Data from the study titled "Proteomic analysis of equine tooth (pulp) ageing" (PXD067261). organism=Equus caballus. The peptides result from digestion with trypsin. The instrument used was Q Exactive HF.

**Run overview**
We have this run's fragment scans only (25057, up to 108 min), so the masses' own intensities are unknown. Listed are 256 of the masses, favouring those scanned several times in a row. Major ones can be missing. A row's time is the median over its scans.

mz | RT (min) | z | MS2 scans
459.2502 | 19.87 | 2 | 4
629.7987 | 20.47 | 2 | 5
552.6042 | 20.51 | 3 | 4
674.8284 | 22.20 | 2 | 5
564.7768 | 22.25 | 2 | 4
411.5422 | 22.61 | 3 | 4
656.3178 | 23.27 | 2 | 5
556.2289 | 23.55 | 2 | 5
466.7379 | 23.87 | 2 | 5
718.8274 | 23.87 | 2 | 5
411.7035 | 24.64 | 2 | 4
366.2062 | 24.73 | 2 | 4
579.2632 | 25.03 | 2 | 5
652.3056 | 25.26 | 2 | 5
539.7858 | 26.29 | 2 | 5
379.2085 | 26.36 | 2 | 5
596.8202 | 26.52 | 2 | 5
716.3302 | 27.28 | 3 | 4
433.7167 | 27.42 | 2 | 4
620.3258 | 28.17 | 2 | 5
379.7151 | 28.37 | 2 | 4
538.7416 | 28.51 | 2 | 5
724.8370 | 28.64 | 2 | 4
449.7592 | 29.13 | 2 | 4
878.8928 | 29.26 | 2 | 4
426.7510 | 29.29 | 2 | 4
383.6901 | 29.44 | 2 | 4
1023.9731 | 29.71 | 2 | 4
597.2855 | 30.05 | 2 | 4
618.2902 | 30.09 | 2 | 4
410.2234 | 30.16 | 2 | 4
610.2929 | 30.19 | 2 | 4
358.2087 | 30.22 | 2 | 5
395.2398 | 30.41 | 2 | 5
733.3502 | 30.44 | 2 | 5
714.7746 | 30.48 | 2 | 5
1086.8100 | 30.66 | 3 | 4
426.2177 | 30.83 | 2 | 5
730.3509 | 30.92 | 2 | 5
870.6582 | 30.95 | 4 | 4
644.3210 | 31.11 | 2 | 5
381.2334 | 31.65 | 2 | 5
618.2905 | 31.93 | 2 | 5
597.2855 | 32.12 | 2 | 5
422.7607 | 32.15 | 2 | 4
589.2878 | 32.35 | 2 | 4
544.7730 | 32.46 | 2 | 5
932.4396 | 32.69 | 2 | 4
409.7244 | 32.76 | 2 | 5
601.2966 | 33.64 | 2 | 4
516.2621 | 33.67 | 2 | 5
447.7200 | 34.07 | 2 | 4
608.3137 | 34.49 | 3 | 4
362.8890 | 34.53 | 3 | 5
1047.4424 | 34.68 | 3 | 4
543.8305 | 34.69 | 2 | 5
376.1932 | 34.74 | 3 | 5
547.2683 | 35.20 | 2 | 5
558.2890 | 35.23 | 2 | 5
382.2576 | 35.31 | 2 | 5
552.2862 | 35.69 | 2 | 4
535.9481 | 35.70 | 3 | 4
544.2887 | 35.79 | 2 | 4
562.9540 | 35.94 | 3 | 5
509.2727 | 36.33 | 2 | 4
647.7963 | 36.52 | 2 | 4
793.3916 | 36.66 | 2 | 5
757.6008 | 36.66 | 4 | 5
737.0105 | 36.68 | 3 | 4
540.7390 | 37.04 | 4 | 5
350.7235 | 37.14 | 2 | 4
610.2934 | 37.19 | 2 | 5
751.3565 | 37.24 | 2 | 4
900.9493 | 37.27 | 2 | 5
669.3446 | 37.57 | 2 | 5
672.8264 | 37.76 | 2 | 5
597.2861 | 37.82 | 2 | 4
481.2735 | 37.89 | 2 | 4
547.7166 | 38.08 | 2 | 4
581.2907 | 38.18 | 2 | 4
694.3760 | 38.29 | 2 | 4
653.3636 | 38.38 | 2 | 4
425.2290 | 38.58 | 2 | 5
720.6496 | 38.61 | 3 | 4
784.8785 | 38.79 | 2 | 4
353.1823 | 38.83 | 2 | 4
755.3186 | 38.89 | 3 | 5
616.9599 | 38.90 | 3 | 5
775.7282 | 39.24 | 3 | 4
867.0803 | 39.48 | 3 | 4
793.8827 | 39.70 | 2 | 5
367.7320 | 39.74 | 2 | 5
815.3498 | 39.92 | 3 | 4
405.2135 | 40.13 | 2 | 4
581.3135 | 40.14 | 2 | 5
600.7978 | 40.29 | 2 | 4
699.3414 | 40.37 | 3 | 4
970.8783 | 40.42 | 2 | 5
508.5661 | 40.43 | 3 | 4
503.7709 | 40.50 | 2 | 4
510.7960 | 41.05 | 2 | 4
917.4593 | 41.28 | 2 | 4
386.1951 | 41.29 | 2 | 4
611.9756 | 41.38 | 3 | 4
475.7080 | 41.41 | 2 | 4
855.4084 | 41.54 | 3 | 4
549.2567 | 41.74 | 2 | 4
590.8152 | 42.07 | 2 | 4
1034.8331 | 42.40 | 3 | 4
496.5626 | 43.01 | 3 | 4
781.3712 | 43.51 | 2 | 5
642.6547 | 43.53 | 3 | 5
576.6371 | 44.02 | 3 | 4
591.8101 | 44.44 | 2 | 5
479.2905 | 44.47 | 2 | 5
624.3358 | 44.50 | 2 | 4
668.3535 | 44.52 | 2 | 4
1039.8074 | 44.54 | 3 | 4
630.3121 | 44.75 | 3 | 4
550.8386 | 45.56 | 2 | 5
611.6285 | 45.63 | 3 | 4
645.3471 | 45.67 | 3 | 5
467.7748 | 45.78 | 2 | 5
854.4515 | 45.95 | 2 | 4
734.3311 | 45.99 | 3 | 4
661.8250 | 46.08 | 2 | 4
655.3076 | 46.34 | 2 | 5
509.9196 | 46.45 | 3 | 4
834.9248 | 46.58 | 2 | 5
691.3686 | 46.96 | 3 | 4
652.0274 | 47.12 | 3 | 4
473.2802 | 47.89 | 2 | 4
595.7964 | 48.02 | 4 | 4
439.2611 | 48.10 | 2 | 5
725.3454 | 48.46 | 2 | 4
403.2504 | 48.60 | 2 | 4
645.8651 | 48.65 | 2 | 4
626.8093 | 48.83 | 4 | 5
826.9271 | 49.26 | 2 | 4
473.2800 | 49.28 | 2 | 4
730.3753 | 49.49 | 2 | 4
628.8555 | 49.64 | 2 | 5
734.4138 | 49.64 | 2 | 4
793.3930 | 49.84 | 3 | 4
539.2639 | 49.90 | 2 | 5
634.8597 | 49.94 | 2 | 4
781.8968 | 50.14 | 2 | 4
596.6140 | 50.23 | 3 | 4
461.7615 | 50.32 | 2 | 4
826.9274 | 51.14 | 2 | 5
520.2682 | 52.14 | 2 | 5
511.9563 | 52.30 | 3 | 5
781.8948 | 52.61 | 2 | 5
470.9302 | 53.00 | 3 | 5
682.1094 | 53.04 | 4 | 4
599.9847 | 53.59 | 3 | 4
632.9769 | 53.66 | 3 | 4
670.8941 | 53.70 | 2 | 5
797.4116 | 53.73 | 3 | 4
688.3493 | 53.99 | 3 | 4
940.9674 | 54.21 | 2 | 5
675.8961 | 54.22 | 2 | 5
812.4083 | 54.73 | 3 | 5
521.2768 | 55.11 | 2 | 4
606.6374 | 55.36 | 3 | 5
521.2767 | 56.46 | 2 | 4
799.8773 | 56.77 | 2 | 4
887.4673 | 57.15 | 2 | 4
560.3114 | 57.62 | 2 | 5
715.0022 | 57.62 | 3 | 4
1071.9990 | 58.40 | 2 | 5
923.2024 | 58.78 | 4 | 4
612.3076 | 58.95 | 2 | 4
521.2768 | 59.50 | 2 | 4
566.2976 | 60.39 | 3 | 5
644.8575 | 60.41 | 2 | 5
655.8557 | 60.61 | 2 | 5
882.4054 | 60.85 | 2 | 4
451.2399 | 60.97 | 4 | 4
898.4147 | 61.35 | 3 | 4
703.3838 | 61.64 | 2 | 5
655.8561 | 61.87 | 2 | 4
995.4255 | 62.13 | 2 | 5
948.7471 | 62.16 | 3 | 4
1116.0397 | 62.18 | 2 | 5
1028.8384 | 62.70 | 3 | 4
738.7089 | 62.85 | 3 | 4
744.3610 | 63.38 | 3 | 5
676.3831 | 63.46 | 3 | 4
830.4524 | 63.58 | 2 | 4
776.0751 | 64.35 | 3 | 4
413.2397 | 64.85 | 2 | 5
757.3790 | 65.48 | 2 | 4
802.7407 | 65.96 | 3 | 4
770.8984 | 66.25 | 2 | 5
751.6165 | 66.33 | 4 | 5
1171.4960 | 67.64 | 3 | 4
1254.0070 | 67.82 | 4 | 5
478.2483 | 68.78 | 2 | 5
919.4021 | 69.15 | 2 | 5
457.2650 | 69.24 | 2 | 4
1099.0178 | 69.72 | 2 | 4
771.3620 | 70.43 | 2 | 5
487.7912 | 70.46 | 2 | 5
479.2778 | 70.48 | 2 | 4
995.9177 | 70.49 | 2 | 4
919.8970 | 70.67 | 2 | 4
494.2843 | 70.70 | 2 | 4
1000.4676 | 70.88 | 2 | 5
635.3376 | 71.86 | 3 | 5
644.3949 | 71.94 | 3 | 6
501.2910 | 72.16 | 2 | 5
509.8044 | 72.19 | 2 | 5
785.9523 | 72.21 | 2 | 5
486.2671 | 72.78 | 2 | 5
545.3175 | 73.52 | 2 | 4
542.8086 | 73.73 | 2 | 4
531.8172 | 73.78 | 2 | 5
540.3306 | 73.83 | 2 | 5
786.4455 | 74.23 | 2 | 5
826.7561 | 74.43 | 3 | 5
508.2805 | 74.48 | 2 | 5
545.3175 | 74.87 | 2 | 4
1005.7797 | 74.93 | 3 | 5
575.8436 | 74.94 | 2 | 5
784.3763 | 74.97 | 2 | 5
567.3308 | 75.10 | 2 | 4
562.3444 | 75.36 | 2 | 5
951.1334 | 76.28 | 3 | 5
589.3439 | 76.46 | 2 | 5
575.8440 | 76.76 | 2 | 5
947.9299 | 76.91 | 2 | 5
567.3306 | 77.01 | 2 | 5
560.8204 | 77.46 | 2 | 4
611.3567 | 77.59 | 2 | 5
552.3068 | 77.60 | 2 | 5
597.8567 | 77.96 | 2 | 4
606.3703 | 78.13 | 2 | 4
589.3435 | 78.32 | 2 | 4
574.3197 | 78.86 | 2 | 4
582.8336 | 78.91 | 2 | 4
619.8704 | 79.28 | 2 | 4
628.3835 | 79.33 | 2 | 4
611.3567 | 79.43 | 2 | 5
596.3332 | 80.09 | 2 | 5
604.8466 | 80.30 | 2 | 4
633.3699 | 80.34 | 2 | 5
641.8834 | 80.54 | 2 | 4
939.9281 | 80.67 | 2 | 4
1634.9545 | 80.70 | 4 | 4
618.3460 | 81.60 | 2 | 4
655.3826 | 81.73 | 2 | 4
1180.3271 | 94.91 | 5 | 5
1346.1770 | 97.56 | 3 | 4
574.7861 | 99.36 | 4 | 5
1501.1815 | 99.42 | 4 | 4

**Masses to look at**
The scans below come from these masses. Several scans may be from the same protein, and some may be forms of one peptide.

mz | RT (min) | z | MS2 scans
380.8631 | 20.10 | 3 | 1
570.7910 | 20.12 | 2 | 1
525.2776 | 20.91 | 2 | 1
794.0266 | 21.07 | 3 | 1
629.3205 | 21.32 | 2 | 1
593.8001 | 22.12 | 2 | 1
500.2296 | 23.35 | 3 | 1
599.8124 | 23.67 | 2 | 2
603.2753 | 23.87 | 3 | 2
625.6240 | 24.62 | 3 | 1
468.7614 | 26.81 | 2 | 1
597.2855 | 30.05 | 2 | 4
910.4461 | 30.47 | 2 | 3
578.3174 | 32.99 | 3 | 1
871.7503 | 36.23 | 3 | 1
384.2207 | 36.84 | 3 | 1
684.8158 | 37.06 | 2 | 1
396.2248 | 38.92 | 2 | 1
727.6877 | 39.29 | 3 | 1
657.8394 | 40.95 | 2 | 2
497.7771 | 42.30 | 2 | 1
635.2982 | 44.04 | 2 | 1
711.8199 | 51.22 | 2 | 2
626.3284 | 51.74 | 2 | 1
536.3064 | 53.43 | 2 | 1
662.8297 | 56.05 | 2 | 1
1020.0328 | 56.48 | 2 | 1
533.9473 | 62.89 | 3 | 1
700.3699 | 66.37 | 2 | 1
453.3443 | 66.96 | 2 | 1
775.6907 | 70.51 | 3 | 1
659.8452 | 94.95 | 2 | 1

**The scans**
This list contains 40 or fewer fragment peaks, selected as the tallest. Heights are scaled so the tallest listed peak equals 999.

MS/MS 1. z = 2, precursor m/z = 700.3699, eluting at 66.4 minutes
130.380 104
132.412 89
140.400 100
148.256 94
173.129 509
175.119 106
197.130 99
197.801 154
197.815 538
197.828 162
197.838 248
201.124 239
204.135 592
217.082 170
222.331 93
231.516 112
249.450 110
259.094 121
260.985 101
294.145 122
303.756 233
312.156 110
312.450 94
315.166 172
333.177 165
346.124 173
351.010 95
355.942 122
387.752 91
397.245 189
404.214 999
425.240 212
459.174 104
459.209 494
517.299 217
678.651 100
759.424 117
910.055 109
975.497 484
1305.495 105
Putative peptide: (-17.03)-QSIISEELIAEGK
Confidence: 99%
From: ADP-sugar pyrophosphatase (NUDT5, A0A9L0R751)
Fragment annotation:
130.380 104 unassigned
132.412 89 unassigned
140.400 100 unassigned
148.256 94 unassigned
173.129 509 unassigned
175.119 106 unassigned
197.130 99 unassigned
197.801 154 unassigned
197.815 538 unassigned
197.828 162 unassigned
197.838 248 unassigned
201.124 239 unassigned
204.135 592 y2
217.082 170 unassigned
222.331 93 unassigned
231.516 112 unassigned
249.450 110 unassigned
259.094 121 unassigned
260.985 101 unassigned
294.145 122 b3-H2O
303.756 233 unassigned
312.156 110 b3
312.450 94 unassigned
315.166 172 y3-H2O
333.177 165 y3
346.124 173 int SEE
351.010 95 unassigned
355.942 122 unassigned
387.752 91 unassigned
397.245 189 a4
404.214 999 y4
425.240 212 b4
459.174 104 unassigned
459.209 494 int ISEE
517.299 217 y5
678.651 100 unassigned
759.424 117 y7
910.055 109 unassigned
975.497 484 y9
1305.495 105 unassigned

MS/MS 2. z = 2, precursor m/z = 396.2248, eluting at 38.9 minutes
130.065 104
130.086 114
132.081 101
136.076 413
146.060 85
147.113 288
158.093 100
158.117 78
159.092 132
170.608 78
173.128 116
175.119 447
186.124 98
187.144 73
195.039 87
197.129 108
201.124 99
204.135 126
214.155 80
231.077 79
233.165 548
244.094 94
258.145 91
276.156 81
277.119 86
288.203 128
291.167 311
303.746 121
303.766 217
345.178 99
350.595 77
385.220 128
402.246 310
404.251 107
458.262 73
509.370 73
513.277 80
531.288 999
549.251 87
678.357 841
Putative peptide: ISGSRSGK
Confidence: 90%
From: a variant or close relative of Immmunoglobulin lambda light chain variable region (IGL, A0A0A1E966)
Fragment annotation:
130.065 104 unassigned
130.086 114 y1-NH3
132.081 101 unassigned
136.076 413 unassigned
146.060 85 unassigned
147.113 288 y1
158.093 100 unassigned
158.117 78 unassigned
159.092 132 unassigned
170.608 78 unassigned
173.128 116 a2
175.119 447 unassigned
186.124 98 y2-H2O
187.144 73 unassigned
195.039 87 unassigned
197.129 108 unassigned
201.124 99 b2
204.135 126 y2
214.155 80 unassigned
231.077 79 unassigned
233.165 548 unassigned
244.094 94 unassigned
258.145 91 b3
276.156 81 unassigned
277.119 86 unassigned
288.203 128 unassigned
291.167 311 y3
303.746 121 unassigned
303.766 217 unassigned
345.178 99 b4
350.595 77 unassigned
385.220 128 unassigned
402.246 310 unassigned
404.251 107 unassigned
458.262 73 unassigned
509.370 73 unassigned
513.277 80 unassigned
531.288 999 unassigned
549.251 87 unassigned
678.357 841 y7

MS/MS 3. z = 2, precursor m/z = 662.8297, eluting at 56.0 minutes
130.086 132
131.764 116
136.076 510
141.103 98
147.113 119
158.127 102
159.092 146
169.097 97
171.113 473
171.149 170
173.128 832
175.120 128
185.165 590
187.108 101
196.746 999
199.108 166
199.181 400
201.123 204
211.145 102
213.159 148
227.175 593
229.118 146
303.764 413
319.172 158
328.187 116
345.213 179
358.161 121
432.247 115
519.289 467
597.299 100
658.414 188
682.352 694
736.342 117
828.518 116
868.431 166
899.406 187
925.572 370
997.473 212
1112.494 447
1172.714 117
Putative peptide: VLDEWYSLSGR
Confidence: 99%
From: Toll-interacting protein (TOLLIP, A0A9L0RQH7)
Fragment annotation:
130.086 132 unassigned
131.764 116 unassigned
136.076 510 imm. Y
141.103 98 unassigned
147.113 119 unassigned
158.127 102 unassigned
159.092 146 imm. W
169.097 97 unassigned
171.113 473 unassigned
171.149 170 unassigned
173.128 832 unassigned
175.120 128 y1
185.165 590 a2
187.108 101 unassigned
196.746 999 unassigned
199.108 166 unassigned
199.181 400 unassigned
201.123 204 unassigned
211.145 102 unassigned
213.159 148 b2
227.175 593 unassigned
229.118 146 unassigned
303.764 413 unassigned
319.172 158 y3
328.187 116 b3
345.213 179 unassigned
358.161 121 int LDE
432.247 115 unassigned
519.289 467 y5
597.299 100 unassigned
658.414 188 unassigned
682.352 694 y6
736.342 117 unassigned
828.518 116 unassigned
868.431 166 y7
899.406 187 unassigned
925.572 370 unassigned
997.473 212 y8
1112.494 447 y9
1172.714 117 unassigned

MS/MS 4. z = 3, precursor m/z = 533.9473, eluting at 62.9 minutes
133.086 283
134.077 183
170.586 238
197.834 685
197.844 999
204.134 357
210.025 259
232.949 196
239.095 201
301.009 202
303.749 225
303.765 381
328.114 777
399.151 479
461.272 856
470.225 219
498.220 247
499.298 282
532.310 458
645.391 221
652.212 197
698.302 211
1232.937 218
Putative peptide: GTVPDDAVEALAGSLGK
Confidence: 90%
From: Calpastatin (CAST, A0A3Q2LD09)
Fragment annotation:
133.086 283 unassigned
134.077 183 unassigned
170.586 238 unassigned
197.834 685 unassigned
197.844 999 unassigned
204.134 357 y2
210.025 259 unassigned
232.949 196 unassigned
239.095 201 unassigned
301.009 202 unassigned
303.749 225 unassigned
303.765 381 unassigned
328.114 777 int PDD
399.151 479 int PDDA
461.272 856 y5
470.225 219 b5
498.220 247 int PDDAV
499.298 282 unassigned
532.310 458 y6
645.391 221 y7
652.212 197 unassigned
698.302 211 unassigned
1232.937 218 unassigned

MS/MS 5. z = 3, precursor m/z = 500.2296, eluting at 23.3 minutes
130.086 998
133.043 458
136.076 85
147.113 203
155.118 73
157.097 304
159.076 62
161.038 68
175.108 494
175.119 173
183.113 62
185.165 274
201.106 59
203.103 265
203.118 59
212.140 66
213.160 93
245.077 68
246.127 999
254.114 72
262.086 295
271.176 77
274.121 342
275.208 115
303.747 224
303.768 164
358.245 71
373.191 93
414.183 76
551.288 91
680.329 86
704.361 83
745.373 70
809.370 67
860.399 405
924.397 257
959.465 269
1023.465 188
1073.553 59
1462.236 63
Putative peptide: TTC(+57.02)LVDEEEM(+15.99)KK
Confidence: 99%
From: Inter-alpha-trypsin inhibitor heavy chain H1 (ITIH1, A0A9L0S1S1)
Fragment annotation:
130.086 998 y1-NH3
133.043 458 imm. C(cam)
136.076 85 unassigned
147.113 203 y1
155.118 73 unassigned
157.097 304 unassigned
159.076 62 unassigned
161.038 68 unassigned
175.108 494 a2
175.119 173 unassigned
183.113 62 unassigned
185.165 274 unassigned
201.106 59 unassigned
203.103 265 b2
203.118 59 unassigned
212.140 66 unassigned
213.160 93 unassigned
245.077 68 unassigned
246.127 999 unassigned
254.114 72 unassigned
262.086 295 unassigned
271.176 77 unassigned
274.121 342 unassigned
275.208 115 y2
303.747 224 unassigned
303.768 164 unassigned
358.245 71 y3-CH4SO
373.191 93 int C(+57.02)LV
414.183 76 unassigned
551.288 91 y4
680.329 86 y5
704.361 83 unassigned
745.373 70 y6-CH4SO
809.370 67 y6
860.399 405 y7-CH4SO
924.397 257 y7
959.465 269 y8-CH4SO
1023.465 188 y8
1073.553 59 unassigned
1462.236 63 unassigned

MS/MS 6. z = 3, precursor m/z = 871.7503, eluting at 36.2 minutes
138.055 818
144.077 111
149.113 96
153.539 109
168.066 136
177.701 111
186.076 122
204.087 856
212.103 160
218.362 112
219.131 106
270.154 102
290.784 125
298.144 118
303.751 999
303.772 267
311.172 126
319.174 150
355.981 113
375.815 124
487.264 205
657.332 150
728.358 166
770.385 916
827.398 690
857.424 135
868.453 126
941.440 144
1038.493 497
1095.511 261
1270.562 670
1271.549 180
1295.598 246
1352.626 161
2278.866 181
Putative peptide: GENGPVGPTGPVGAAGP(+15.99)SGPNGP(+15.99)P(+15.99)GPAGSR
Confidence: 35%
Alternative assignments: another sequence or form - 65%
From: Collagen type I alpha 2 chain (COL1A2, F6RTI8), if the peptide is right
Fragment annotation:
138.055 818 unassigned
144.077 111 unassigned
149.113 96 unassigned
153.539 109 unassigned
168.066 136 unassigned
177.701 111 unassigned
186.076 122 unassigned
204.087 856 unassigned
212.103 160 unassigned
218.362 112 unassigned
219.131 106 unassigned
270.154 102 unassigned
290.784 125 unassigned
298.144 118 unassigned
303.751 999 unassigned
303.772 267 unassigned
311.172 126 int GPVG
319.174 150 y3
355.981 113 unassigned
375.815 124 unassigned
487.264 205 y5
657.332 150 y7
728.358 166 unassigned
770.385 916 y8
827.398 690 y9
857.424 135 unassigned
868.453 126 unassigned
941.440 144 y10
1038.493 497 y11
1095.511 261 y12
1270.562 670 unassigned
1271.549 180 unassigned
1295.598 246 y14
1352.626 161 y15
2278.866 181 unassigned

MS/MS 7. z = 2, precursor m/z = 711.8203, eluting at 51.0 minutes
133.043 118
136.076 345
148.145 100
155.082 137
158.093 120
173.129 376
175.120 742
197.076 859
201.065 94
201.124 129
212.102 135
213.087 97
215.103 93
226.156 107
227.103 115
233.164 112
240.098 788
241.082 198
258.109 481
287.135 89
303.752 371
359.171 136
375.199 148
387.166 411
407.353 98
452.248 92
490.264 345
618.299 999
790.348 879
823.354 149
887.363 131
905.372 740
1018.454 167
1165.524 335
Putative peptide: EQFLDGDGWAER
Confidence: 99%
From: Calreticulin (A0A9L0RBQ7)
Fragment annotation:
133.043 118 unassigned
136.076 345 unassigned
148.145 100 unassigned
155.082 137 unassigned
158.093 120 y1-NH3
173.129 376 unassigned
175.120 742 y1
197.076 859 unassigned
201.065 94 unassigned
201.124 129 unassigned
212.102 135 unassigned
213.087 97 unassigned
215.103 93 unassigned
226.156 107 unassigned
227.103 115 unassigned
233.164 112 unassigned
240.098 788 b2-H2O
241.082 198 b2-NH3
258.109 481 b2
287.135 89 y2-NH3
303.752 371 unassigned
359.171 136 unassigned
375.199 148 y3
387.166 411 b3-H2O
407.353 98 unassigned
452.248 92 unassigned
490.264 345 unassigned
618.299 999 y5
790.348 879 y7
823.354 149 unassigned
887.363 131 y8-H2O
905.372 740 y8
1018.454 167 y9
1165.524 335 y10

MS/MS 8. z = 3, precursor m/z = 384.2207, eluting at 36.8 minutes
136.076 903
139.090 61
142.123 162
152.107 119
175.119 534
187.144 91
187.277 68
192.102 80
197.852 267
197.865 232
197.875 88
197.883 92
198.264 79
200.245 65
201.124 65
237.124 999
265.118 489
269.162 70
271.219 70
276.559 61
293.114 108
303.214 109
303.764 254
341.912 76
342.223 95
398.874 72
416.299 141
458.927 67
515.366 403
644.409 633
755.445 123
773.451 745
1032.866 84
Putative peptide: LTYEEVLKR
Confidence: 99%
From: Inter-alpha-trypsin inhibitor heavy chain H1 (ITIH1, A0A9L0S1S1)
Fragment annotation:
136.076 903 imm. Y
139.090 61 unassigned
142.123 162 unassigned
152.107 119 unassigned
175.119 534 y1
187.144 91 a2
187.277 68 unassigned
192.102 80 unassigned
197.852 267 unassigned
197.865 232 unassigned
197.875 88 unassigned
197.883 92 unassigned
198.264 79 unassigned
200.245 65 unassigned
201.124 65 unassigned
237.124 999 int TY-CO
265.118 489 int TY
269.162 70 unassigned
271.219 70 unassigned
276.559 61 unassigned
293.114 108 int YE
303.214 109 y2
303.764 254 unassigned
341.912 76 unassigned
342.223 95 unassigned
398.874 72 unassigned
416.299 141 y3
458.927 67 unassigned
515.366 403 y4
644.409 633 y5
755.445 123 y6-H2O
773.451 745 y6
1032.866 84 unassigned

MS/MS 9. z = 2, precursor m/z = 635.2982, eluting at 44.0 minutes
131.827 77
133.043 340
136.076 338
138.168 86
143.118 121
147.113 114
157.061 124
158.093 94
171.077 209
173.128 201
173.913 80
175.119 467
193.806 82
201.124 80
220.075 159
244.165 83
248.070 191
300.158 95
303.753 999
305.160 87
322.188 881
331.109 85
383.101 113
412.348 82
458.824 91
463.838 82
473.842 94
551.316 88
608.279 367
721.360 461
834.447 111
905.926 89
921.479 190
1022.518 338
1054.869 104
Putative peptide: C(+57.02)STSLLNGDFR
Confidence: 99%
From: Inter-alpha-trypsin inhibitor heavy chain H1 (ITIH1, A0A9L0S1S1)
Fragment annotation:
131.827 77 unassigned
133.043 340 a1
136.076 338 unassigned
138.168 86 unassigned
143.118 121 unassigned
147.113 114 unassigned
157.061 124 unassigned
158.093 94 y1-NH3
171.077 209 unassigned
173.128 201 int SL-CO
173.913 80 unassigned
175.119 467 y1
193.806 82 unassigned
201.124 80 int SL
220.075 159 a2
244.165 83 unassigned
248.070 191 b2
300.158 95 unassigned
303.753 999 unassigned
305.160 87 y2-NH3
322.188 881 y2
331.109 85 b3-H2O
383.101 113 unassigned
412.348 82 unassigned
458.824 91 unassigned
463.838 82 unassigned
473.842 94 unassigned
551.316 88 unassigned
608.279 367 y5
721.360 461 y6
834.447 111 y7
905.926 89 unassigned
921.479 190 y8
1022.518 338 y9
1054.869 104 unassigned

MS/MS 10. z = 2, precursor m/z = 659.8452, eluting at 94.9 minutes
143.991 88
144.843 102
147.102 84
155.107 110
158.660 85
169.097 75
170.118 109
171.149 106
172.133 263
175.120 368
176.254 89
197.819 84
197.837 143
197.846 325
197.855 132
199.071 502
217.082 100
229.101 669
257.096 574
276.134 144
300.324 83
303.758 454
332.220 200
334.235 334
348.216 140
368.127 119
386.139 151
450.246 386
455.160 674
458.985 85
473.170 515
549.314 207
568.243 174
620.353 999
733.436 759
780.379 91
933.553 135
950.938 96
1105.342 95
Putative peptide: C(+39.99)IESLIAVFQR
Confidence: 75%
Alternative assignments: another sequence or form - 25%
From: Protein S100 (S100A11, F7BND9), if the peptide is right
Fragment annotation:
143.991 88 unassigned
144.843 102 unassigned
147.102 84 unassigned
155.107 110 unassigned
158.660 85 unassigned
169.097 75 unassigned
170.118 109 unassigned
171.149 106 unassigned
172.133 263 unassigned
175.120 368 y1
176.254 89 unassigned
197.819 84 unassigned
197.837 143 unassigned
197.846 325 unassigned
197.855 132 unassigned
199.071 502 int ES-H2O
217.082 100 int ES
229.101 669 a2
257.096 574 b2
276.134 144 int FQ
300.324 83 unassigned
303.758 454 unassigned
332.220 200 unassigned
334.235 334 unassigned
348.216 140 unassigned
368.127 119 b3-H2O
386.139 151 b3
450.246 386 y3
455.160 674 b4-H2O
458.985 85 unassigned
473.170 515 b4
549.314 207 y4
568.243 174 b5-H2O
620.353 999 y5
733.436 759 y6
780.379 91 unassigned
933.553 135 y8
950.938 96 unassigned
1105.342 95 unassigned

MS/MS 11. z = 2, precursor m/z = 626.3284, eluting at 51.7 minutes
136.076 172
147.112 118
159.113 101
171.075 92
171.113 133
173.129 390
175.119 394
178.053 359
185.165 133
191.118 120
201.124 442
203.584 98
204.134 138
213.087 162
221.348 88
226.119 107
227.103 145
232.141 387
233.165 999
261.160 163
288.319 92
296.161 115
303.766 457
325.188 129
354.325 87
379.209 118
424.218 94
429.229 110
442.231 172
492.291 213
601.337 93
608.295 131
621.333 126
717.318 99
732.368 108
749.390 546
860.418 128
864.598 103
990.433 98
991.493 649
Putative peptide: LFNQQELFGR
Confidence: 99%
From: Transferrin (TF, F6PKE1)
Fragment annotation:
136.076 172 unassigned
147.112 118 unassigned
159.113 101 unassigned
171.075 92 unassigned
171.113 133 unassigned
173.129 390 unassigned
175.119 394 y1
178.053 359 unassigned
185.165 133 unassigned
191.118 120 unassigned
201.124 442 unassigned
203.584 98 unassigned
204.134 138 unassigned
213.087 162 unassigned
221.348 88 unassigned
226.119 107 unassigned
227.103 145 unassigned
232.141 387 y2
233.165 999 a2
261.160 163 b2
288.319 92 unassigned
296.161 115 unassigned
303.766 457 unassigned
325.188 129 unassigned
354.325 87 unassigned
379.209 118 y3
424.218 94 unassigned
429.229 110 unassigned
442.231 172 unassigned
492.291 213 y4
601.337 93 unassigned
608.295 131 unassigned
621.333 126 y5
717.318 99 unassigned
732.368 108 y6-NH3
749.390 546 y6
860.418 128 y7-NH3
864.598 103 unassigned
990.433 98 unassigned
991.493 649 y8

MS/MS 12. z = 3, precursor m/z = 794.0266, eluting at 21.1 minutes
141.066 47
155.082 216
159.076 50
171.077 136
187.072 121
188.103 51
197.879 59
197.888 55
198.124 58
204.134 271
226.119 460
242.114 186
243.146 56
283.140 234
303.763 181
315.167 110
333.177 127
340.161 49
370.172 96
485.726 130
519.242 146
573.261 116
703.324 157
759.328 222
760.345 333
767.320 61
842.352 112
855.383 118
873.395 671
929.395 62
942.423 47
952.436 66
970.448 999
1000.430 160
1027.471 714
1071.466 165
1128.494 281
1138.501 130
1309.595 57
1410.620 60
Putative peptide: GESGNKGEP(+15.99)GAAGPQGPP(+15.99)GPSGEEGK
Confidence: 75%
Alternative assignments: another sequence or form - 25%
From: Collagen type I alpha 2 chain (COL1A2, F6RTI8), if the peptide is right
Fragment annotation:
141.066 47 unassigned
155.082 216 int GP
159.076 50 a2
171.077 136 int P(+15.99)G
187.072 121 b2
188.103 51 unassigned
197.879 59 unassigned
197.888 55 unassigned
198.124 58 int PQ-CO
204.134 271 y2
226.119 460 int PQ
242.114 186 int P(+15.99)GA
243.146 56 int NK
283.140 234 int GPQ
303.763 181 unassigned
315.167 110 y3-H2O
333.177 127 y3
340.161 49 int GPQG
370.172 96 int P(+15.99)GAAG
485.726 130 y10++
519.242 146 y5
573.261 116 b6
703.324 157 y7
759.328 222 b8
760.345 333 y8
767.320 61 unassigned
842.352 112 unassigned
855.383 118 y9-H2O
873.395 671 y9
929.395 62 b10
942.423 47 unassigned
952.436 66 y10-H2O
970.448 999 y10
1000.430 160 b11
1027.471 714 y11
1071.466 165 b12
1128.494 281 b13
1138.501 130 y12-NH3
1309.595 57 y14
1410.620 60 b16

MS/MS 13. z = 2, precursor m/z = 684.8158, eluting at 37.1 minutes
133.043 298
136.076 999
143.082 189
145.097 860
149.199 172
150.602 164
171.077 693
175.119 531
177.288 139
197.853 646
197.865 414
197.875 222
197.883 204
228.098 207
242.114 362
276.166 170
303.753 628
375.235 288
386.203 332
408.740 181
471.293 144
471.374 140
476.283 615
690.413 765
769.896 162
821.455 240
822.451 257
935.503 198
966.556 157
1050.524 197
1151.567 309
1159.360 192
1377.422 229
Putative peptide: GC(+57.02)TDNMTLTVTR
Confidence: 99%
From: PDZ and LIM domain 1 (PDLIM1, A0A9L0S3Z5)
Fragment annotation:
133.043 298 imm. C(cam)
136.076 999 unassigned
143.082 189 unassigned
145.097 860 unassigned
149.199 172 unassigned
150.602 164 unassigned
171.077 693 unassigned
175.119 531 y1
177.288 139 unassigned
197.853 646 unassigned
197.865 414 unassigned
197.875 222 unassigned
197.883 204 unassigned
228.098 207 unassigned
242.114 362 unassigned
276.166 170 y2
303.753 628 unassigned
375.235 288 y3
386.203 332 unassigned
408.740 181 unassigned
471.293 144 unassigned
471.374 140 unassigned
476.283 615 y4
690.413 765 y6
769.896 162 unassigned
821.455 240 y7
822.451 257 unassigned
935.503 198 y8
966.556 157 unassigned
1050.524 197 y9
1151.567 309 y10
1159.360 192 unassigned
1377.422 229 unassigned

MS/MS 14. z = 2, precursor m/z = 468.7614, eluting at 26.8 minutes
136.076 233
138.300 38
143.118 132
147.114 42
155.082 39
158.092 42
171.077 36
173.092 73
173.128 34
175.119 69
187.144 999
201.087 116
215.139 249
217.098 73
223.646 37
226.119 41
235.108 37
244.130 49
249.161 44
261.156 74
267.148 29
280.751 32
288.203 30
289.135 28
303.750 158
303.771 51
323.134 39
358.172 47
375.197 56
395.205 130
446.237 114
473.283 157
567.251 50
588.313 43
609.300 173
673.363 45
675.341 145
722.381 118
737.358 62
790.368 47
Putative peptide: TLIYANNK
Confidence: 99%
From: a variant or close relative of Immmunoglobulin lambda light chain variable region (IGL, A0A0A1E966)
Fragment annotation:
136.076 233 imm. Y
138.300 38 unassigned
143.118 132 unassigned
147.114 42 y1
155.082 39 unassigned
158.092 42 unassigned
171.077 36 unassigned
173.092 73 unassigned
173.128 34 unassigned
175.119 69 unassigned
187.144 999 a2
201.087 116 unassigned
215.139 249 b2
217.098 73 unassigned
223.646 37 unassigned
226.119 41 unassigned
235.108 37 int YA
244.130 49 y2-NH3
249.161 44 unassigned
261.156 74 y2
267.148 29 unassigned
280.751 32 unassigned
288.203 30 unassigned
289.135 28 unassigned
303.750 158 unassigned
303.771 51 unassigned
323.134 39 unassigned
358.172 47 y3-NH3
375.197 56 y3
395.205 130 unassigned
446.237 114 y4
473.283 157 unassigned
567.251 50 unassigned
588.313 43 unassigned
609.300 173 y5
673.363 45 unassigned
675.341 145 unassigned
722.381 118 y6
737.358 62 unassigned
790.368 47 unassigned

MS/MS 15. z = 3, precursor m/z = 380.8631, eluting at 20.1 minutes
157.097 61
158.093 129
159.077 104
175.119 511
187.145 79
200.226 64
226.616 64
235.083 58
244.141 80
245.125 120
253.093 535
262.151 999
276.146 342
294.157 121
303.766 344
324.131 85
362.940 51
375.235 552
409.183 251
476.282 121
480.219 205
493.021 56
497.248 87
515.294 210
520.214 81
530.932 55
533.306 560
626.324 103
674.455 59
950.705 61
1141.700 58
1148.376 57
Putative peptide: GVHDAQGTLSR
Confidence: 99%
From: Myelin basic protein (MBP, P83487)
Fragment annotation:
157.097 61 b2
158.093 129 y1-NH3
159.077 104 int GT
175.119 511 y1
187.145 79 unassigned
200.226 64 unassigned
226.616 64 unassigned
235.083 58 unassigned
244.141 80 y2-H2O
245.125 120 y2-NH3
253.093 535 int HD
262.151 999 y2
276.146 342 b3-H2O
294.157 121 b3
303.766 344 unassigned
324.131 85 int HDA
362.940 51 unassigned
375.235 552 y3
409.183 251 b4
476.282 121 y4
480.219 205 b5
493.021 56 unassigned
497.248 87 unassigned
515.294 210 y5-H2O
520.214 81 unassigned
530.932 55 unassigned
533.306 560 y5
626.324 103 unassigned
674.455 59 unassigned
950.705 61 unassigned
1141.700 58 unassigned
1148.376 57 unassigned

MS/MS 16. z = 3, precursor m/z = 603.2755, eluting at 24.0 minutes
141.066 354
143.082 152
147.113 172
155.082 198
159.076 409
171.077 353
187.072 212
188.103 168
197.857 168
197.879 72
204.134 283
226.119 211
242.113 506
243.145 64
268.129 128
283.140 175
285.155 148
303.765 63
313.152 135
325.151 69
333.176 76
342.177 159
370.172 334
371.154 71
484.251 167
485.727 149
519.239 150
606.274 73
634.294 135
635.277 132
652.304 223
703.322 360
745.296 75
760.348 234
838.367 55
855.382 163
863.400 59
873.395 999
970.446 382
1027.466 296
Putative peptide: GEP(+15.99)GAAGPQGPP(+15.99)GPSGEEGK
Confidence: 70%
Alternative assignments: GEPGAAGP(+15.99)QGPP(+15.99)GPSGEEGK - 5%; another sequence or form - 25%
The fragments leave the site open.
From: Collagen type I alpha 2 chain (COL1A2, F6RTI8), if the peptide is right
Fragment annotation, assuming the first:
141.066 354 unassigned
143.082 152 int AA
147.113 172 y1
155.082 198 int GP
159.076 409 a2
171.077 353 int P(+15.99)G
187.072 212 b2
188.103 168 unassigned
197.857 168 unassigned
197.879 72 unassigned
204.134 283 y2
226.119 211 int PQ
242.113 506 int P(+15.99)GA
243.145 64 unassigned
268.129 128 int GPP(+15.99)
283.140 175 int GPQ
285.155 148 unassigned
303.765 63 unassigned
313.152 135 int P(+15.99)GAA
325.151 69 int GPP(+15.99)G
333.176 76 y3
342.177 159 unassigned
370.172 334 int P(+15.99)GAAG
371.154 71 int EP(+15.99)GA
484.251 167 unassigned
485.727 149 y10++
519.239 150 y5
606.274 73 y6
634.294 135 unassigned
635.277 132 b8-H2O
652.304 223 unassigned
703.322 360 y7
745.296 75 unassigned
760.348 234 y8
838.367 55 b10
855.382 163 y9-H2O
863.400 59 unassigned
873.395 999 y9
970.446 382 y10
1027.466 296 y11

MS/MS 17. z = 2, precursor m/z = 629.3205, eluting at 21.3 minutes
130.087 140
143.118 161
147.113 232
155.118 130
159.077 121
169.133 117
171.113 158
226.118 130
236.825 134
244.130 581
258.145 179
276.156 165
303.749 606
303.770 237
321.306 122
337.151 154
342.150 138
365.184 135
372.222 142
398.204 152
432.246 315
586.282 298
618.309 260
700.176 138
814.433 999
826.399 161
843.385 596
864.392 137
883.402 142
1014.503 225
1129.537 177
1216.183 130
Putative peptide: KDEAPVADGVEK
Confidence: 99%
From: Neuromodulin (GAP43, A0A5F5PTB2)
Fragment annotation:
130.087 140 y1-NH3
143.118 161 int VA-CO
147.113 232 y1
155.118 130 unassigned
159.077 121 unassigned
169.133 117 unassigned
171.113 158 int VA
226.118 130 b2-H2O
236.825 134 unassigned
244.130 581 b2
258.145 179 y2-H2O
276.156 165 y2
303.749 606 unassigned
303.770 237 unassigned
321.306 122 unassigned
337.151 154 unassigned
342.150 138 unassigned
365.184 135 unassigned
372.222 142 unassigned
398.204 152 unassigned
432.246 315 y4
586.282 298 unassigned
618.309 260 y6
700.176 138 unassigned
814.433 999 y8
826.399 161 b8
843.385 596 unassigned
864.392 137 unassigned
883.402 142 unassigned
1014.503 225 y10
1129.537 177 y11
1216.183 130 unassigned

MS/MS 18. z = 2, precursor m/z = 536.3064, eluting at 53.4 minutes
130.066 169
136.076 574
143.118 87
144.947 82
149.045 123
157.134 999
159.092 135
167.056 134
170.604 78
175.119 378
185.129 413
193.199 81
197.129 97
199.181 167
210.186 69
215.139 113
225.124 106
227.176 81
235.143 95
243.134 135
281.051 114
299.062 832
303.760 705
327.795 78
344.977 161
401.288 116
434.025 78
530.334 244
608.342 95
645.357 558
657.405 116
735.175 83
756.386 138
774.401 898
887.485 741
Putative peptide: ALLEDELLR
Confidence: 99%
From: Synemin (SYNM, A0A9L0S1K2)
Fragment annotation:
130.066 169 unassigned
136.076 574 unassigned
143.118 87 unassigned
144.947 82 unassigned
149.045 123 unassigned
157.134 999 a2
159.092 135 unassigned
167.056 134 unassigned
170.604 78 unassigned
175.119 378 y1
185.129 413 b2
193.199 81 unassigned
197.129 97 unassigned
199.181 167 int LL-CO
210.186 69 unassigned
215.139 113 int LE-CO
225.124 106 int LE-H2O
227.176 81 int LL
235.143 95 unassigned
243.134 135 int LE
281.051 114 unassigned
299.062 832 unassigned
303.760 705 unassigned
327.795 78 unassigned
344.977 161 unassigned
401.288 116 y3
434.025 78 unassigned
530.334 244 y4
608.342 95 unassigned
645.357 558 y5
657.405 116 unassigned
735.175 83 unassigned
756.386 138 y6-H2O
774.401 898 y6
887.485 741 y7

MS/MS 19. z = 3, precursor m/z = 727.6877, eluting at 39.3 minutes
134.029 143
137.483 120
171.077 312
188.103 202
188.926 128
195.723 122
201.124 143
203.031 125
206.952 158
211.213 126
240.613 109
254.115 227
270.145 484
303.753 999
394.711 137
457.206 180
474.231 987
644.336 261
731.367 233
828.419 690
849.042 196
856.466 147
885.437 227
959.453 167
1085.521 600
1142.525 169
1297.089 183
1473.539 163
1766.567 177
Putative peptide: GEP(+15.99)GVLGAP(+15.99)GTAGP(+15.99)SGPSGLP(+15.99)GER
Confidence: 30%
Alternative assignments: another sequence or form - 70%
From: Collagen type I alpha 2 chain (COL1A2, F6RTI8), if the peptide is right
Fragment annotation:
134.029 143 unassigned
137.483 120 unassigned
171.077 312 int P(+15.99)G
188.103 202 unassigned
188.926 128 unassigned
195.723 122 unassigned
201.124 143 unassigned
203.031 125 unassigned
206.952 158 unassigned
211.213 126 unassigned
240.613 109 unassigned
254.115 227 unassigned
270.145 484 int P(+15.99)GV
303.753 999 unassigned
394.711 137 unassigned
457.206 180 y4-NH3
474.231 987 y4
644.336 261 y6
731.367 233 y7
828.419 690 y8
849.042 196 unassigned
856.466 147 unassigned
885.437 227 y9
959.453 167 unassigned
1085.521 600 y11
1142.525 169 unassigned
1297.089 183 unassigned
1473.539 163 unassigned
1766.567 177 unassigned

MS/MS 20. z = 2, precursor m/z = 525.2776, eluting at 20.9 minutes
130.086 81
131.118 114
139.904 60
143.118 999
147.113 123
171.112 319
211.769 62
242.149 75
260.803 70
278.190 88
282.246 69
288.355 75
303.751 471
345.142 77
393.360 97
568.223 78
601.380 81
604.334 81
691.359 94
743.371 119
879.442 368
Putative peptide: AVSTSSEQLK
Confidence: 90%
From: Calpastatin (CAST, A0A3Q2LD09)
Fragment annotation:
130.086 81 y1-NH3
131.118 114 unassigned
139.904 60 unassigned
143.118 999 a2
147.113 123 y1
171.112 319 b2
211.769 62 unassigned
242.149 75 int QL
260.803 70 unassigned
278.190 88 unassigned
282.246 69 unassigned
288.355 75 unassigned
303.751 471 unassigned
345.142 77 int SEQ
393.360 97 unassigned
568.223 78 unassigned
601.380 81 unassigned
604.334 81 y5
691.359 94 y6
743.371 119 unassigned
879.442 368 y8

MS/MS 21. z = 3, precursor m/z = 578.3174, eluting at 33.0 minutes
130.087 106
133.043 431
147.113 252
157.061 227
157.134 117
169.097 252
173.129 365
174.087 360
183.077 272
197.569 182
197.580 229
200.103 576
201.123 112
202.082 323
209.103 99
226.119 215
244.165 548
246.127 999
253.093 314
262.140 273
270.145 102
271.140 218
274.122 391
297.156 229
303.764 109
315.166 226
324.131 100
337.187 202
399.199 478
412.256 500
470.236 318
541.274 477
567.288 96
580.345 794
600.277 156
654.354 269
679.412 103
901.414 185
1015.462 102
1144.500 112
Putative peptide: AQAAAATAAQAQVPAPAPK
Confidence: 90%
From: Ribosomal protein L29 (RPL29, A0A9L0SIR1)
Fragment annotation:
130.087 106 y1-NH3
133.043 431 unassigned
147.113 252 y1
157.061 227 unassigned
157.134 117 unassigned
169.097 252 unassigned
173.129 365 unassigned
174.087 360 unassigned
183.077 272 b2-NH3
197.569 182 unassigned
197.580 229 unassigned
200.103 576 b2
201.123 112 unassigned
202.082 323 unassigned
209.103 99 unassigned
226.119 215 unassigned
244.165 548 y2
246.127 999 unassigned
253.093 314 unassigned
262.140 273 unassigned
270.145 102 unassigned
271.140 218 b3
274.122 391 unassigned
297.156 229 unassigned
303.764 109 unassigned
315.166 226 unassigned
324.131 100 unassigned
337.187 202 int PAPA
399.199 478 unassigned
412.256 500 y4
470.236 318 unassigned
541.274 477 unassigned
567.288 96 b7-H2O
580.345 794 y6
600.277 156 unassigned
654.354 269 unassigned
679.412 103 y7
901.414 185 unassigned
1015.462 102 unassigned
1144.500 112 unassigned
Likely interfering peptide: NSLC(+57.02)IENSC(+57.02)IAAHDK (3+), giving b2 202.082, y2 262.140, b3 315.166, y3 399.199, y4 470.236, y5 541.274, y6 654.354, y8 901.414, y9 1015.462, y10 1144.500

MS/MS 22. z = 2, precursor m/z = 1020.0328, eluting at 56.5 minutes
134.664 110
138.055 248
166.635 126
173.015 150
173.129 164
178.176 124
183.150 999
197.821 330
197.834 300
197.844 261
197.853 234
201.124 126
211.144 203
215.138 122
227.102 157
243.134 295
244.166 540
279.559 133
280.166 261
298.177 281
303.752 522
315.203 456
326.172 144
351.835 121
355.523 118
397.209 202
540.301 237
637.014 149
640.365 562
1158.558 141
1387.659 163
Putative peptide: EIPISLEVSQDSTPEVAPK
Confidence: 90%
From: Synemin (SYNM, A0A9L0S1K2)
Fragment annotation:
134.664 110 unassigned
138.055 248 unassigned
166.635 126 unassigned
173.015 150 unassigned
173.129 164 unassigned
178.176 124 unassigned
183.150 999 unassigned
197.821 330 unassigned
197.834 300 unassigned
197.844 261 unassigned
197.853 234 unassigned
201.124 126 unassigned
211.144 203 unassigned
215.138 122 a2
227.102 157 unassigned
243.134 295 b2
244.166 540 y2
279.559 133 unassigned
280.166 261 unassigned
298.177 281 y3-NH3
303.752 522 unassigned
315.203 456 y3
326.172 144 int PEV
351.835 121 unassigned
355.523 118 unassigned
397.209 202 int PEVA
540.301 237 b5
637.014 149 unassigned
640.365 562 y6
1158.558 141 y11
1387.659 163 unassigned

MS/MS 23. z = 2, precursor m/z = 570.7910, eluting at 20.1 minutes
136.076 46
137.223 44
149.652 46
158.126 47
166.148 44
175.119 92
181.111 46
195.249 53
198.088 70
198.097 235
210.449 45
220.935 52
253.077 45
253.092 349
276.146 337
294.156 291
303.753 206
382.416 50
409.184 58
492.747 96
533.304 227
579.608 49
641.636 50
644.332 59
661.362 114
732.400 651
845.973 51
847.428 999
Same neutral mass as scan 15, in a different charge state and at about the same time. The peaks in common include that scan's b3, b4, y1 and y5.
Putative peptide: GVHDAQGTLSR
Confidence: 99%
From: Myelin basic protein (MBP, P83487)
Fragment annotation:
136.076 46 unassigned
137.223 44 unassigned
149.652 46 unassigned
158.126 47 unassigned
166.148 44 unassigned
175.119 92 y1
181.111 46 unassigned
195.249 53 unassigned
198.088 70 unassigned
198.097 235 unassigned
210.449 45 unassigned
220.935 52 unassigned
253.077 45 unassigned
253.092 349 int HD
276.146 337 b3-H2O
294.156 291 b3
303.753 206 unassigned
382.416 50 unassigned
409.184 58 b4
492.747 96 y9++
533.304 227 y5
579.608 49 unassigned
641.636 50 unassigned
644.332 59 y6-NH3
661.362 114 y6
732.400 651 y7
845.973 51 unassigned
847.428 999 y8

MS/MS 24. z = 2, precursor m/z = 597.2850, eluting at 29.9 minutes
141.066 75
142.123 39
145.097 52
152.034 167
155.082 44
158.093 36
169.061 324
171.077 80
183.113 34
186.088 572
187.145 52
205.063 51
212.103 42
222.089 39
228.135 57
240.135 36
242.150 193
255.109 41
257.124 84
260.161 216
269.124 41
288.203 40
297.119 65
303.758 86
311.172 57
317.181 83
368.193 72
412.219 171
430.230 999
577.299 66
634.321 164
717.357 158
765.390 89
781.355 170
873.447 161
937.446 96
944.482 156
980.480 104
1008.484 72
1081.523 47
Putative peptide: QGYQPLEC(+57.02)AK
Confidence: 60%
Alternative assignments: another sequence or form - 40%
From: t-SNARE domain containing 1 (TSNARE1, A0A3Q2LAK1), if the peptide is right
Fragment annotation:
141.066 75 unassigned
142.123 39 unassigned
145.097 52 unassigned
152.034 167 unassigned
155.082 44 unassigned
158.093 36 a2
169.061 324 b2-NH3
171.077 80 unassigned
183.113 34 unassigned
186.088 572 b2
187.145 52 unassigned
205.063 51 unassigned
212.103 42 unassigned
222.089 39 unassigned
228.135 57 unassigned
240.135 36 unassigned
242.150 193 unassigned
255.109 41 unassigned
257.124 84 unassigned
260.161 216 unassigned
269.124 41 unassigned
288.203 40 unassigned
297.119 65 unassigned
303.758 86 unassigned
311.172 57 unassigned
317.181 83 unassigned
368.193 72 unassigned
412.219 171 unassigned
430.230 999 unassigned
577.299 66 unassigned
634.321 164 unassigned
717.357 158 y6
765.390 89 unassigned
781.355 170 unassigned
873.447 161 unassigned
937.446 96 unassigned
944.482 156 unassigned
980.480 104 unassigned
1008.484 72 y8
1081.523 47 unassigned

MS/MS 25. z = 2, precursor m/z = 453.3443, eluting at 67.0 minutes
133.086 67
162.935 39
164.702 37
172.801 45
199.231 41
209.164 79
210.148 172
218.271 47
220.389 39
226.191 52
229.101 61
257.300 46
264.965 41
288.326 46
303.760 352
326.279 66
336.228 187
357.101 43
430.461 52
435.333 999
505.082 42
Putative peptide: not identified

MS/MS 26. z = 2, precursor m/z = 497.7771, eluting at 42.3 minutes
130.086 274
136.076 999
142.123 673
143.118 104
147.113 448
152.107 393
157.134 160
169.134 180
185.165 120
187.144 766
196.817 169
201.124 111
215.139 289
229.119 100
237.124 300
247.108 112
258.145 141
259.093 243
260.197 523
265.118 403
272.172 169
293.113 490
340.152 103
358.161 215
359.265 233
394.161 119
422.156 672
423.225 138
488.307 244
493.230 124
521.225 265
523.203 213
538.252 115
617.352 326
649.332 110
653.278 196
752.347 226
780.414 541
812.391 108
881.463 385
Compared with scan 8, this peptide measures about 156.10 Da lighter. Moved by the same mass: scan 8's y2 to 147.113 (y1 here), y3 to 260.197 (y2 here), y4 to 359.265 (y3 here), y5 to 488.307 (y4 here), y6 to 617.352 (y5 here).
Putative peptide: LTYEEVLK
Confidence: 99%
From: Inter-alpha-trypsin inhibitor heavy chain H1 (ITIH1, A0A9L0S1S1)
Fragment annotation:
130.086 274 y1-NH3
136.076 999 imm. Y
142.123 673 unassigned
143.118 104 unassigned
147.113 448 y1
152.107 393 unassigned
157.134 160 unassigned
169.134 180 unassigned
185.165 120 unassigned
187.144 766 a2
196.817 169 unassigned
201.124 111 int EV-CO
215.139 289 b2
229.119 100 int EV
237.124 300 int TY-CO
247.108 112 int TY-H2O
258.145 141 unassigned
259.093 243 int EE
260.197 523 y2
265.118 403 int TY
272.172 169 unassigned
293.113 490 int YE
340.152 103 int EEV-H2O
358.161 215 int EEV
359.265 233 y3
394.161 119 int TYE
422.156 672 int YEE
423.225 138 unassigned
488.307 244 y4
493.230 124 unassigned
521.225 265 int YEEV
523.203 213 int TYEE
538.252 115 unassigned
617.352 326 y5
649.332 110 unassigned
653.278 196 unassigned
752.347 226 unassigned
780.414 541 y6
812.391 108 unassigned
881.463 385 y7
Likely interfering peptide: AGLVDDFEK (2+), giving y3 423.225, y4 538.252, y5 653.278, y6 752.347

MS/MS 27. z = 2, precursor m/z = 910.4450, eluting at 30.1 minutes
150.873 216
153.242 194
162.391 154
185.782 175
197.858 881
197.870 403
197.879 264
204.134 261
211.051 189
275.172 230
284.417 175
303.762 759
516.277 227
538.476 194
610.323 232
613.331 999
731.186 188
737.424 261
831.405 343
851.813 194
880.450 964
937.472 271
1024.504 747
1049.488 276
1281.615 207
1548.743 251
Putative peptide: TGP(+15.99)P(+15.99)GPSGISGPP(+15.99)GPP(+15.99)GAAGK
Confidence: 25%
Alternative assignments: TGPP(+15.99)GP(+15.99)SGISGPP(+15.99)GPP(+15.99)GAAGK - 10%; another sequence or form - 65%
The fragments leave the site open.
From: Collagen type I alpha 2 chain (COL1A2, F6RTI8), if the peptide is right
Fragment annotation, assuming the first:
150.873 216 unassigned
153.242 194 unassigned
162.391 154 unassigned
185.782 175 unassigned
197.858 881 unassigned
197.870 403 unassigned
197.879 264 unassigned
204.134 261 y2
211.051 189 unassigned
275.172 230 y3
284.417 175 unassigned
303.762 759 unassigned
516.277 227 y6
538.476 194 unassigned
610.323 232 unassigned
613.331 999 y7
731.186 188 unassigned
737.424 261 unassigned
831.405 343 y19++
851.813 194 unassigned
880.450 964 y10
937.472 271 y11
1024.504 747 y12
1049.488 276 unassigned
1281.615 207 unassigned
1548.743 251 unassigned

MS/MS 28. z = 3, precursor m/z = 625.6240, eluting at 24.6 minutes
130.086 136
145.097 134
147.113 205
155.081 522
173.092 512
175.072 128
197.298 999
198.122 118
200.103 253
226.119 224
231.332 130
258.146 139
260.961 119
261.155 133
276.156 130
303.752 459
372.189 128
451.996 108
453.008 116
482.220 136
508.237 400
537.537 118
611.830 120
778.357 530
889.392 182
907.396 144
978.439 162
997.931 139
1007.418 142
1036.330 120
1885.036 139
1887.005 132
Putative peptide: ATAQPPTETAESSQAEEK
Confidence: 90%
From: Neuromodulin (GAP43, A0A5F5PTB2)
Fragment annotation:
130.086 136 y1-NH3
145.097 134 a2
147.113 205 y1
155.081 522 b2-H2O
173.092 512 b2
175.072 128 int SS
197.298 999 unassigned
198.122 118 unassigned
200.103 253 int AQ
226.119 224 b3-H2O
231.332 130 unassigned
258.146 139 y2-H2O
260.961 119 unassigned
261.155 133 unassigned
276.156 130 y2
303.752 459 unassigned
372.189 128 b4
451.996 108 unassigned
453.008 116 unassigned
482.220 136 unassigned
508.237 400 unassigned
537.537 118 unassigned
611.830 120 unassigned
778.357 530 y7
889.392 182 y8-H2O
907.396 144 y8
978.439 162 y9
997.931 139 unassigned
1007.418 142 unassigned
1036.330 120 unassigned
1885.036 139 unassigned
1887.005 132 unassigned

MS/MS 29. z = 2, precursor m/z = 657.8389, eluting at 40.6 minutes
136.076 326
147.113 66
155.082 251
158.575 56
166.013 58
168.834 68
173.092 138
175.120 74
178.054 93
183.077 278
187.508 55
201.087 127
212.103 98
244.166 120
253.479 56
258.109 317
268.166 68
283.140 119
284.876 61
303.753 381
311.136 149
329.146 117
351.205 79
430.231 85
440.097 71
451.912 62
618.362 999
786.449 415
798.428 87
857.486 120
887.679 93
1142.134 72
Putative peptide: EAGAEAPAPGIGFK
Confidence: 99%
From: Synemin (SYNM, A0A9L0S1K2)
Fragment annotation:
136.076 326 unassigned
147.113 66 y1
155.082 251 int PG
158.575 56 unassigned
166.013 58 unassigned
168.834 68 unassigned
173.092 138 a2
175.120 74 unassigned
178.054 93 unassigned
183.077 278 b2-H2O
187.508 55 unassigned
201.087 127 b2
212.103 98 unassigned
244.166 120 unassigned
253.479 56 unassigned
258.109 317 b3
268.166 68 int PGI
283.140 119 unassigned
284.876 61 unassigned
303.753 381 unassigned
311.136 149 b4-H2O
329.146 117 b4
351.205 79 y3
430.231 85 unassigned
440.097 71 unassigned
451.912 62 unassigned
618.362 999 y6
786.449 415 y8
798.428 87 unassigned
857.486 120 y9
887.679 93 unassigned
1142.134 72 unassigned

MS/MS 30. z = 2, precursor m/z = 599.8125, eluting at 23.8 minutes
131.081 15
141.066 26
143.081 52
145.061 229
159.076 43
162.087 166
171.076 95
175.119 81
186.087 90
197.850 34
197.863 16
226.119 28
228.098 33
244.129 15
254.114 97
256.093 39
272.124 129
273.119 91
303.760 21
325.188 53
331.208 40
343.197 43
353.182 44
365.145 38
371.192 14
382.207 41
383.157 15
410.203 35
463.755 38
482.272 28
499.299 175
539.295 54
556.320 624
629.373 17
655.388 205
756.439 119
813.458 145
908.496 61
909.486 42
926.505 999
Putative peptide: SGQP(+15.99)GTVGPAGVR
Confidence: 90%
From: Collagen type I alpha 2 chain (COL1A2, F6RTI8)
Fragment annotation:
131.081 15 int GT-CO
141.066 26 int GT-H2O
143.081 52 int P(+15.99)G-CO
145.061 229 b2
159.076 43 int GT
162.087 166 unassigned
171.076 95 int P(+15.99)G
175.119 81 y1
186.087 90 int GQ
197.850 34 unassigned
197.863 16 unassigned
226.119 28 int GPA
228.098 33 unassigned
244.129 15 unassigned
254.114 97 int P(+15.99)GT-H2O
256.093 39 b3-NH3
272.124 129 int P(+15.99)GT
273.119 91 b3
303.760 21 unassigned
325.188 53 int VGPA
331.208 40 y3
343.197 43 unassigned
353.182 44 unassigned
365.145 38 unassigned
371.192 14 int P(+15.99)GTV
382.207 41 unassigned
383.157 15 unassigned
410.203 35 unassigned
463.755 38 y10++
482.272 28 y5-NH3
499.299 175 y5
539.295 54 y6-NH3
556.320 624 y6
629.373 17 unassigned
655.388 205 y7
756.439 119 y8
813.458 145 y9
908.496 61 y10-H2O
909.486 42 y10-NH3
926.505 999 y10

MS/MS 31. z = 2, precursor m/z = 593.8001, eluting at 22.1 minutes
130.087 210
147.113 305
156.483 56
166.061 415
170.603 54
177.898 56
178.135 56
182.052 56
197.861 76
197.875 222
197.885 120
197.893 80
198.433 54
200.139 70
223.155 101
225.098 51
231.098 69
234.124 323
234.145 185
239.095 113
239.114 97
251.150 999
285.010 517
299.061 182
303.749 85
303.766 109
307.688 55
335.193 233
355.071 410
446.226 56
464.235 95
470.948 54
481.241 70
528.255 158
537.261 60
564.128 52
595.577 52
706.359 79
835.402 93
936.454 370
Putative peptide: LHTELEETSK
Confidence: 99%
From: Lamin-B2 (LMNB2, F7ALF9)
Fragment annotation:
130.087 210 y1-NH3
147.113 305 y1
156.483 56 unassigned
166.061 415 unassigned
170.603 54 unassigned
177.898 56 unassigned
178.135 56 unassigned
182.052 56 unassigned
197.861 76 unassigned
197.875 222 unassigned
197.885 120 unassigned
197.893 80 unassigned
198.433 54 unassigned
200.139 70 unassigned
223.155 101 a2
225.098 51 unassigned
231.098 69 int TE
234.124 323 unassigned
234.145 185 y2
239.095 113 unassigned
239.114 97 int HT
251.150 999 b2
285.010 517 unassigned
299.061 182 unassigned
303.749 85 unassigned
303.766 109 unassigned
307.688 55 unassigned
335.193 233 y3
355.071 410 unassigned
446.226 56 y4-H2O
464.235 95 y4
470.948 54 unassigned
481.241 70 b4
528.255 158 y9-H2O++
537.261 60 y9++
564.128 52 unassigned
595.577 52 unassigned
706.359 79 y6
835.402 93 y7
936.454 370 y8

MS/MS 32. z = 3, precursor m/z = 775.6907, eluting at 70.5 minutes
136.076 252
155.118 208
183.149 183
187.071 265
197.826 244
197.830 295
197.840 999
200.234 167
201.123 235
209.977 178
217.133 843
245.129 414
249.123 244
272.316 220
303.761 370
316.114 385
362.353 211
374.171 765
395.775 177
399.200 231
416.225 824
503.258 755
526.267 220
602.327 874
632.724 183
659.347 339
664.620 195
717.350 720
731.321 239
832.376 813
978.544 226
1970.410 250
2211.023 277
Putative peptide: ADEFSIPFEVEEVDDVSPGSR as its M+1 isotope
Confidence: 90%
From: Synemin (SYNM, A0A9L0S1K2)
Fragment annotation:
136.076 252 unassigned
155.118 208 unassigned
183.149 183 unassigned
187.071 265 b2
197.826 244 unassigned
197.830 295 unassigned
197.840 999 unassigned
200.234 167 unassigned
201.123 235 int SI
209.977 178 unassigned
217.133 843 int PF-CO
245.129 414 int PF
249.123 244 unassigned
272.316 220 unassigned
303.761 370 unassigned
316.114 385 b3
362.353 211 unassigned
374.171 765 int PFE
395.775 177 unassigned
399.200 231 y4-NH3
416.225 824 y4
503.258 755 y5
526.267 220 unassigned
602.327 874 y6
632.724 183 unassigned
659.347 339 unassigned
664.620 195 unassigned
717.350 720 y7
731.321 239 int PFEVEE
832.376 813 y8
978.544 226 unassigned
1970.410 250 unassigned
2211.023 277 unassigned

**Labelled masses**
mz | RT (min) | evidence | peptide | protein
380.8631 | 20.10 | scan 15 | GVHDAQGTLSR | MBP
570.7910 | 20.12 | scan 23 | GVHDAQGTLSR | MBP
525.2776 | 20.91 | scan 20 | AVSTSSEQLK | CAST
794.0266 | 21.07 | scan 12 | GESGNKGEP(+15.99)GAAGPQGPP(+15.99)GPSGEEGK (uncertain) | COL1A2, if the peptide is right
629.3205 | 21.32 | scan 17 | KDEAPVADGVEK | GAP43
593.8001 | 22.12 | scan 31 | LHTELEETSK | LMNB2
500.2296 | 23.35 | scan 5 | TTC(+57.02)LVDEEEM(+15.99)KK | ITIH1
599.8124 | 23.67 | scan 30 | SGQP(+15.99)GTVGPAGVR | COL1A2
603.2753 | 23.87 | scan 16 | GEP(+15.99)GAAGPQGPP(+15.99)GPSGEEGK (uncertain) | COL1A2, if the peptide is right
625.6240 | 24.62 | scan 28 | ATAQPPTETAESSQAEEK | GAP43
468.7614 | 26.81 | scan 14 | TLIYANNK | a variant or close relative of IGL
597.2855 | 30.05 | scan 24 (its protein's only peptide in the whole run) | QGYQPLEC(+57.02)AK (uncertain) | TSNARE1, if the peptide is right (rests on one peptide)
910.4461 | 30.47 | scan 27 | TGP(+15.99)P(+15.99)GPSGISGPP(+15.99)GPP(+15.99)GAAGK (only a guess) | COL1A2, if the peptide is right
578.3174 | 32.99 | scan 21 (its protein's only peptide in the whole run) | AQAAAATAAQAQVPAPAPK | RPL29 (rests on one peptide)
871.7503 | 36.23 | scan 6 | GENGPVGPTGPVGAAGP(+15.99)SGPNGP(+15.99)P(+15.99)GPAGSR (only a guess) | COL1A2, if the peptide is right
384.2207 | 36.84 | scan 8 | LTYEEVLKR | ITIH1
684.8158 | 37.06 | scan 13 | GC(+57.02)TDNMTLTVTR | PDLIM1
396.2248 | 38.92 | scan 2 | ISGSRSGK | a variant or close relative of IGL
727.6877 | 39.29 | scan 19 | GEP(+15.99)GVLGAP(+15.99)GTAGP(+15.99)SGPSGLP(+15.99)GER (only a guess) | COL1A2, if the peptide is right
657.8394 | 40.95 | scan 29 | EAGAEAPAPGIGFK | SYNM
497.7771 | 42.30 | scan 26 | LTYEEVLK | ITIH1
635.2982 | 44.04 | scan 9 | C(+57.02)STSLLNGDFR | ITIH1
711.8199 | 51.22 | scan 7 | EQFLDGDGWAER | Calreticulin (A0A9L0RBQ7)
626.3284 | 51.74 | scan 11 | LFNQQELFGR | Transferrin (F6PKE1)
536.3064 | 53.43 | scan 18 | ALLEDELLR | SYNM
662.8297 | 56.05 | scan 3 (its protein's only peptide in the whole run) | VLDEWYSLSGR | TOLLIP (rests on one peptide)
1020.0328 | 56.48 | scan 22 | EIPISLEVSQDSTPEVAPK | SYNM
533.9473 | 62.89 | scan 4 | GTVPDDAVEALAGSLGK | CAST
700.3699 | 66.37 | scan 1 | (-17.03)-QSIISEELIAEGK | NUDT5
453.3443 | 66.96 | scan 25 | no label | -
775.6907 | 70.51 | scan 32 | ADEFSIPFEVEEVDDVSPGSR as its M+1 isotope | SYNM
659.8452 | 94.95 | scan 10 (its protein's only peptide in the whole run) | C(+39.99)IESLIAVFQR (uncertain) | S100A11, if the peptide is right (rests on one peptide)

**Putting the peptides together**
- Scans 2 and 14: 2 peptides of Immmunoglobulin lambda light chain variable region (IGL, A0A0A1E966) or of its close relatives.
- Scans 4 and 20: 2 peptides of Calpastatin (CAST, A0A3Q2LD09). These scans cover residues 151-160 and 496-512 of its 785 residues.
- Scans 5, 8, 9 and 26: 4 peptides of Inter-alpha-trypsin inhibitor heavy chain H1 (ITIH1, A0A9L0S1S1). These scans cover residues 161-169, 246-256 and 537-548 of its 908 residues.
- Scans 17 and 28: 2 peptides of Neuromodulin (GAP43, A0A5F5PTB2). These scans cover residues 91-102 and 217-234 of its 263 residues.
- Scans 18, 22, 29 and 32: 4 peptides of Synemin (SYNM, A0A9L0S1K2). These scans cover residues 249-257, 574-592, 761-781 and 1052-1065 of its 1568 residues.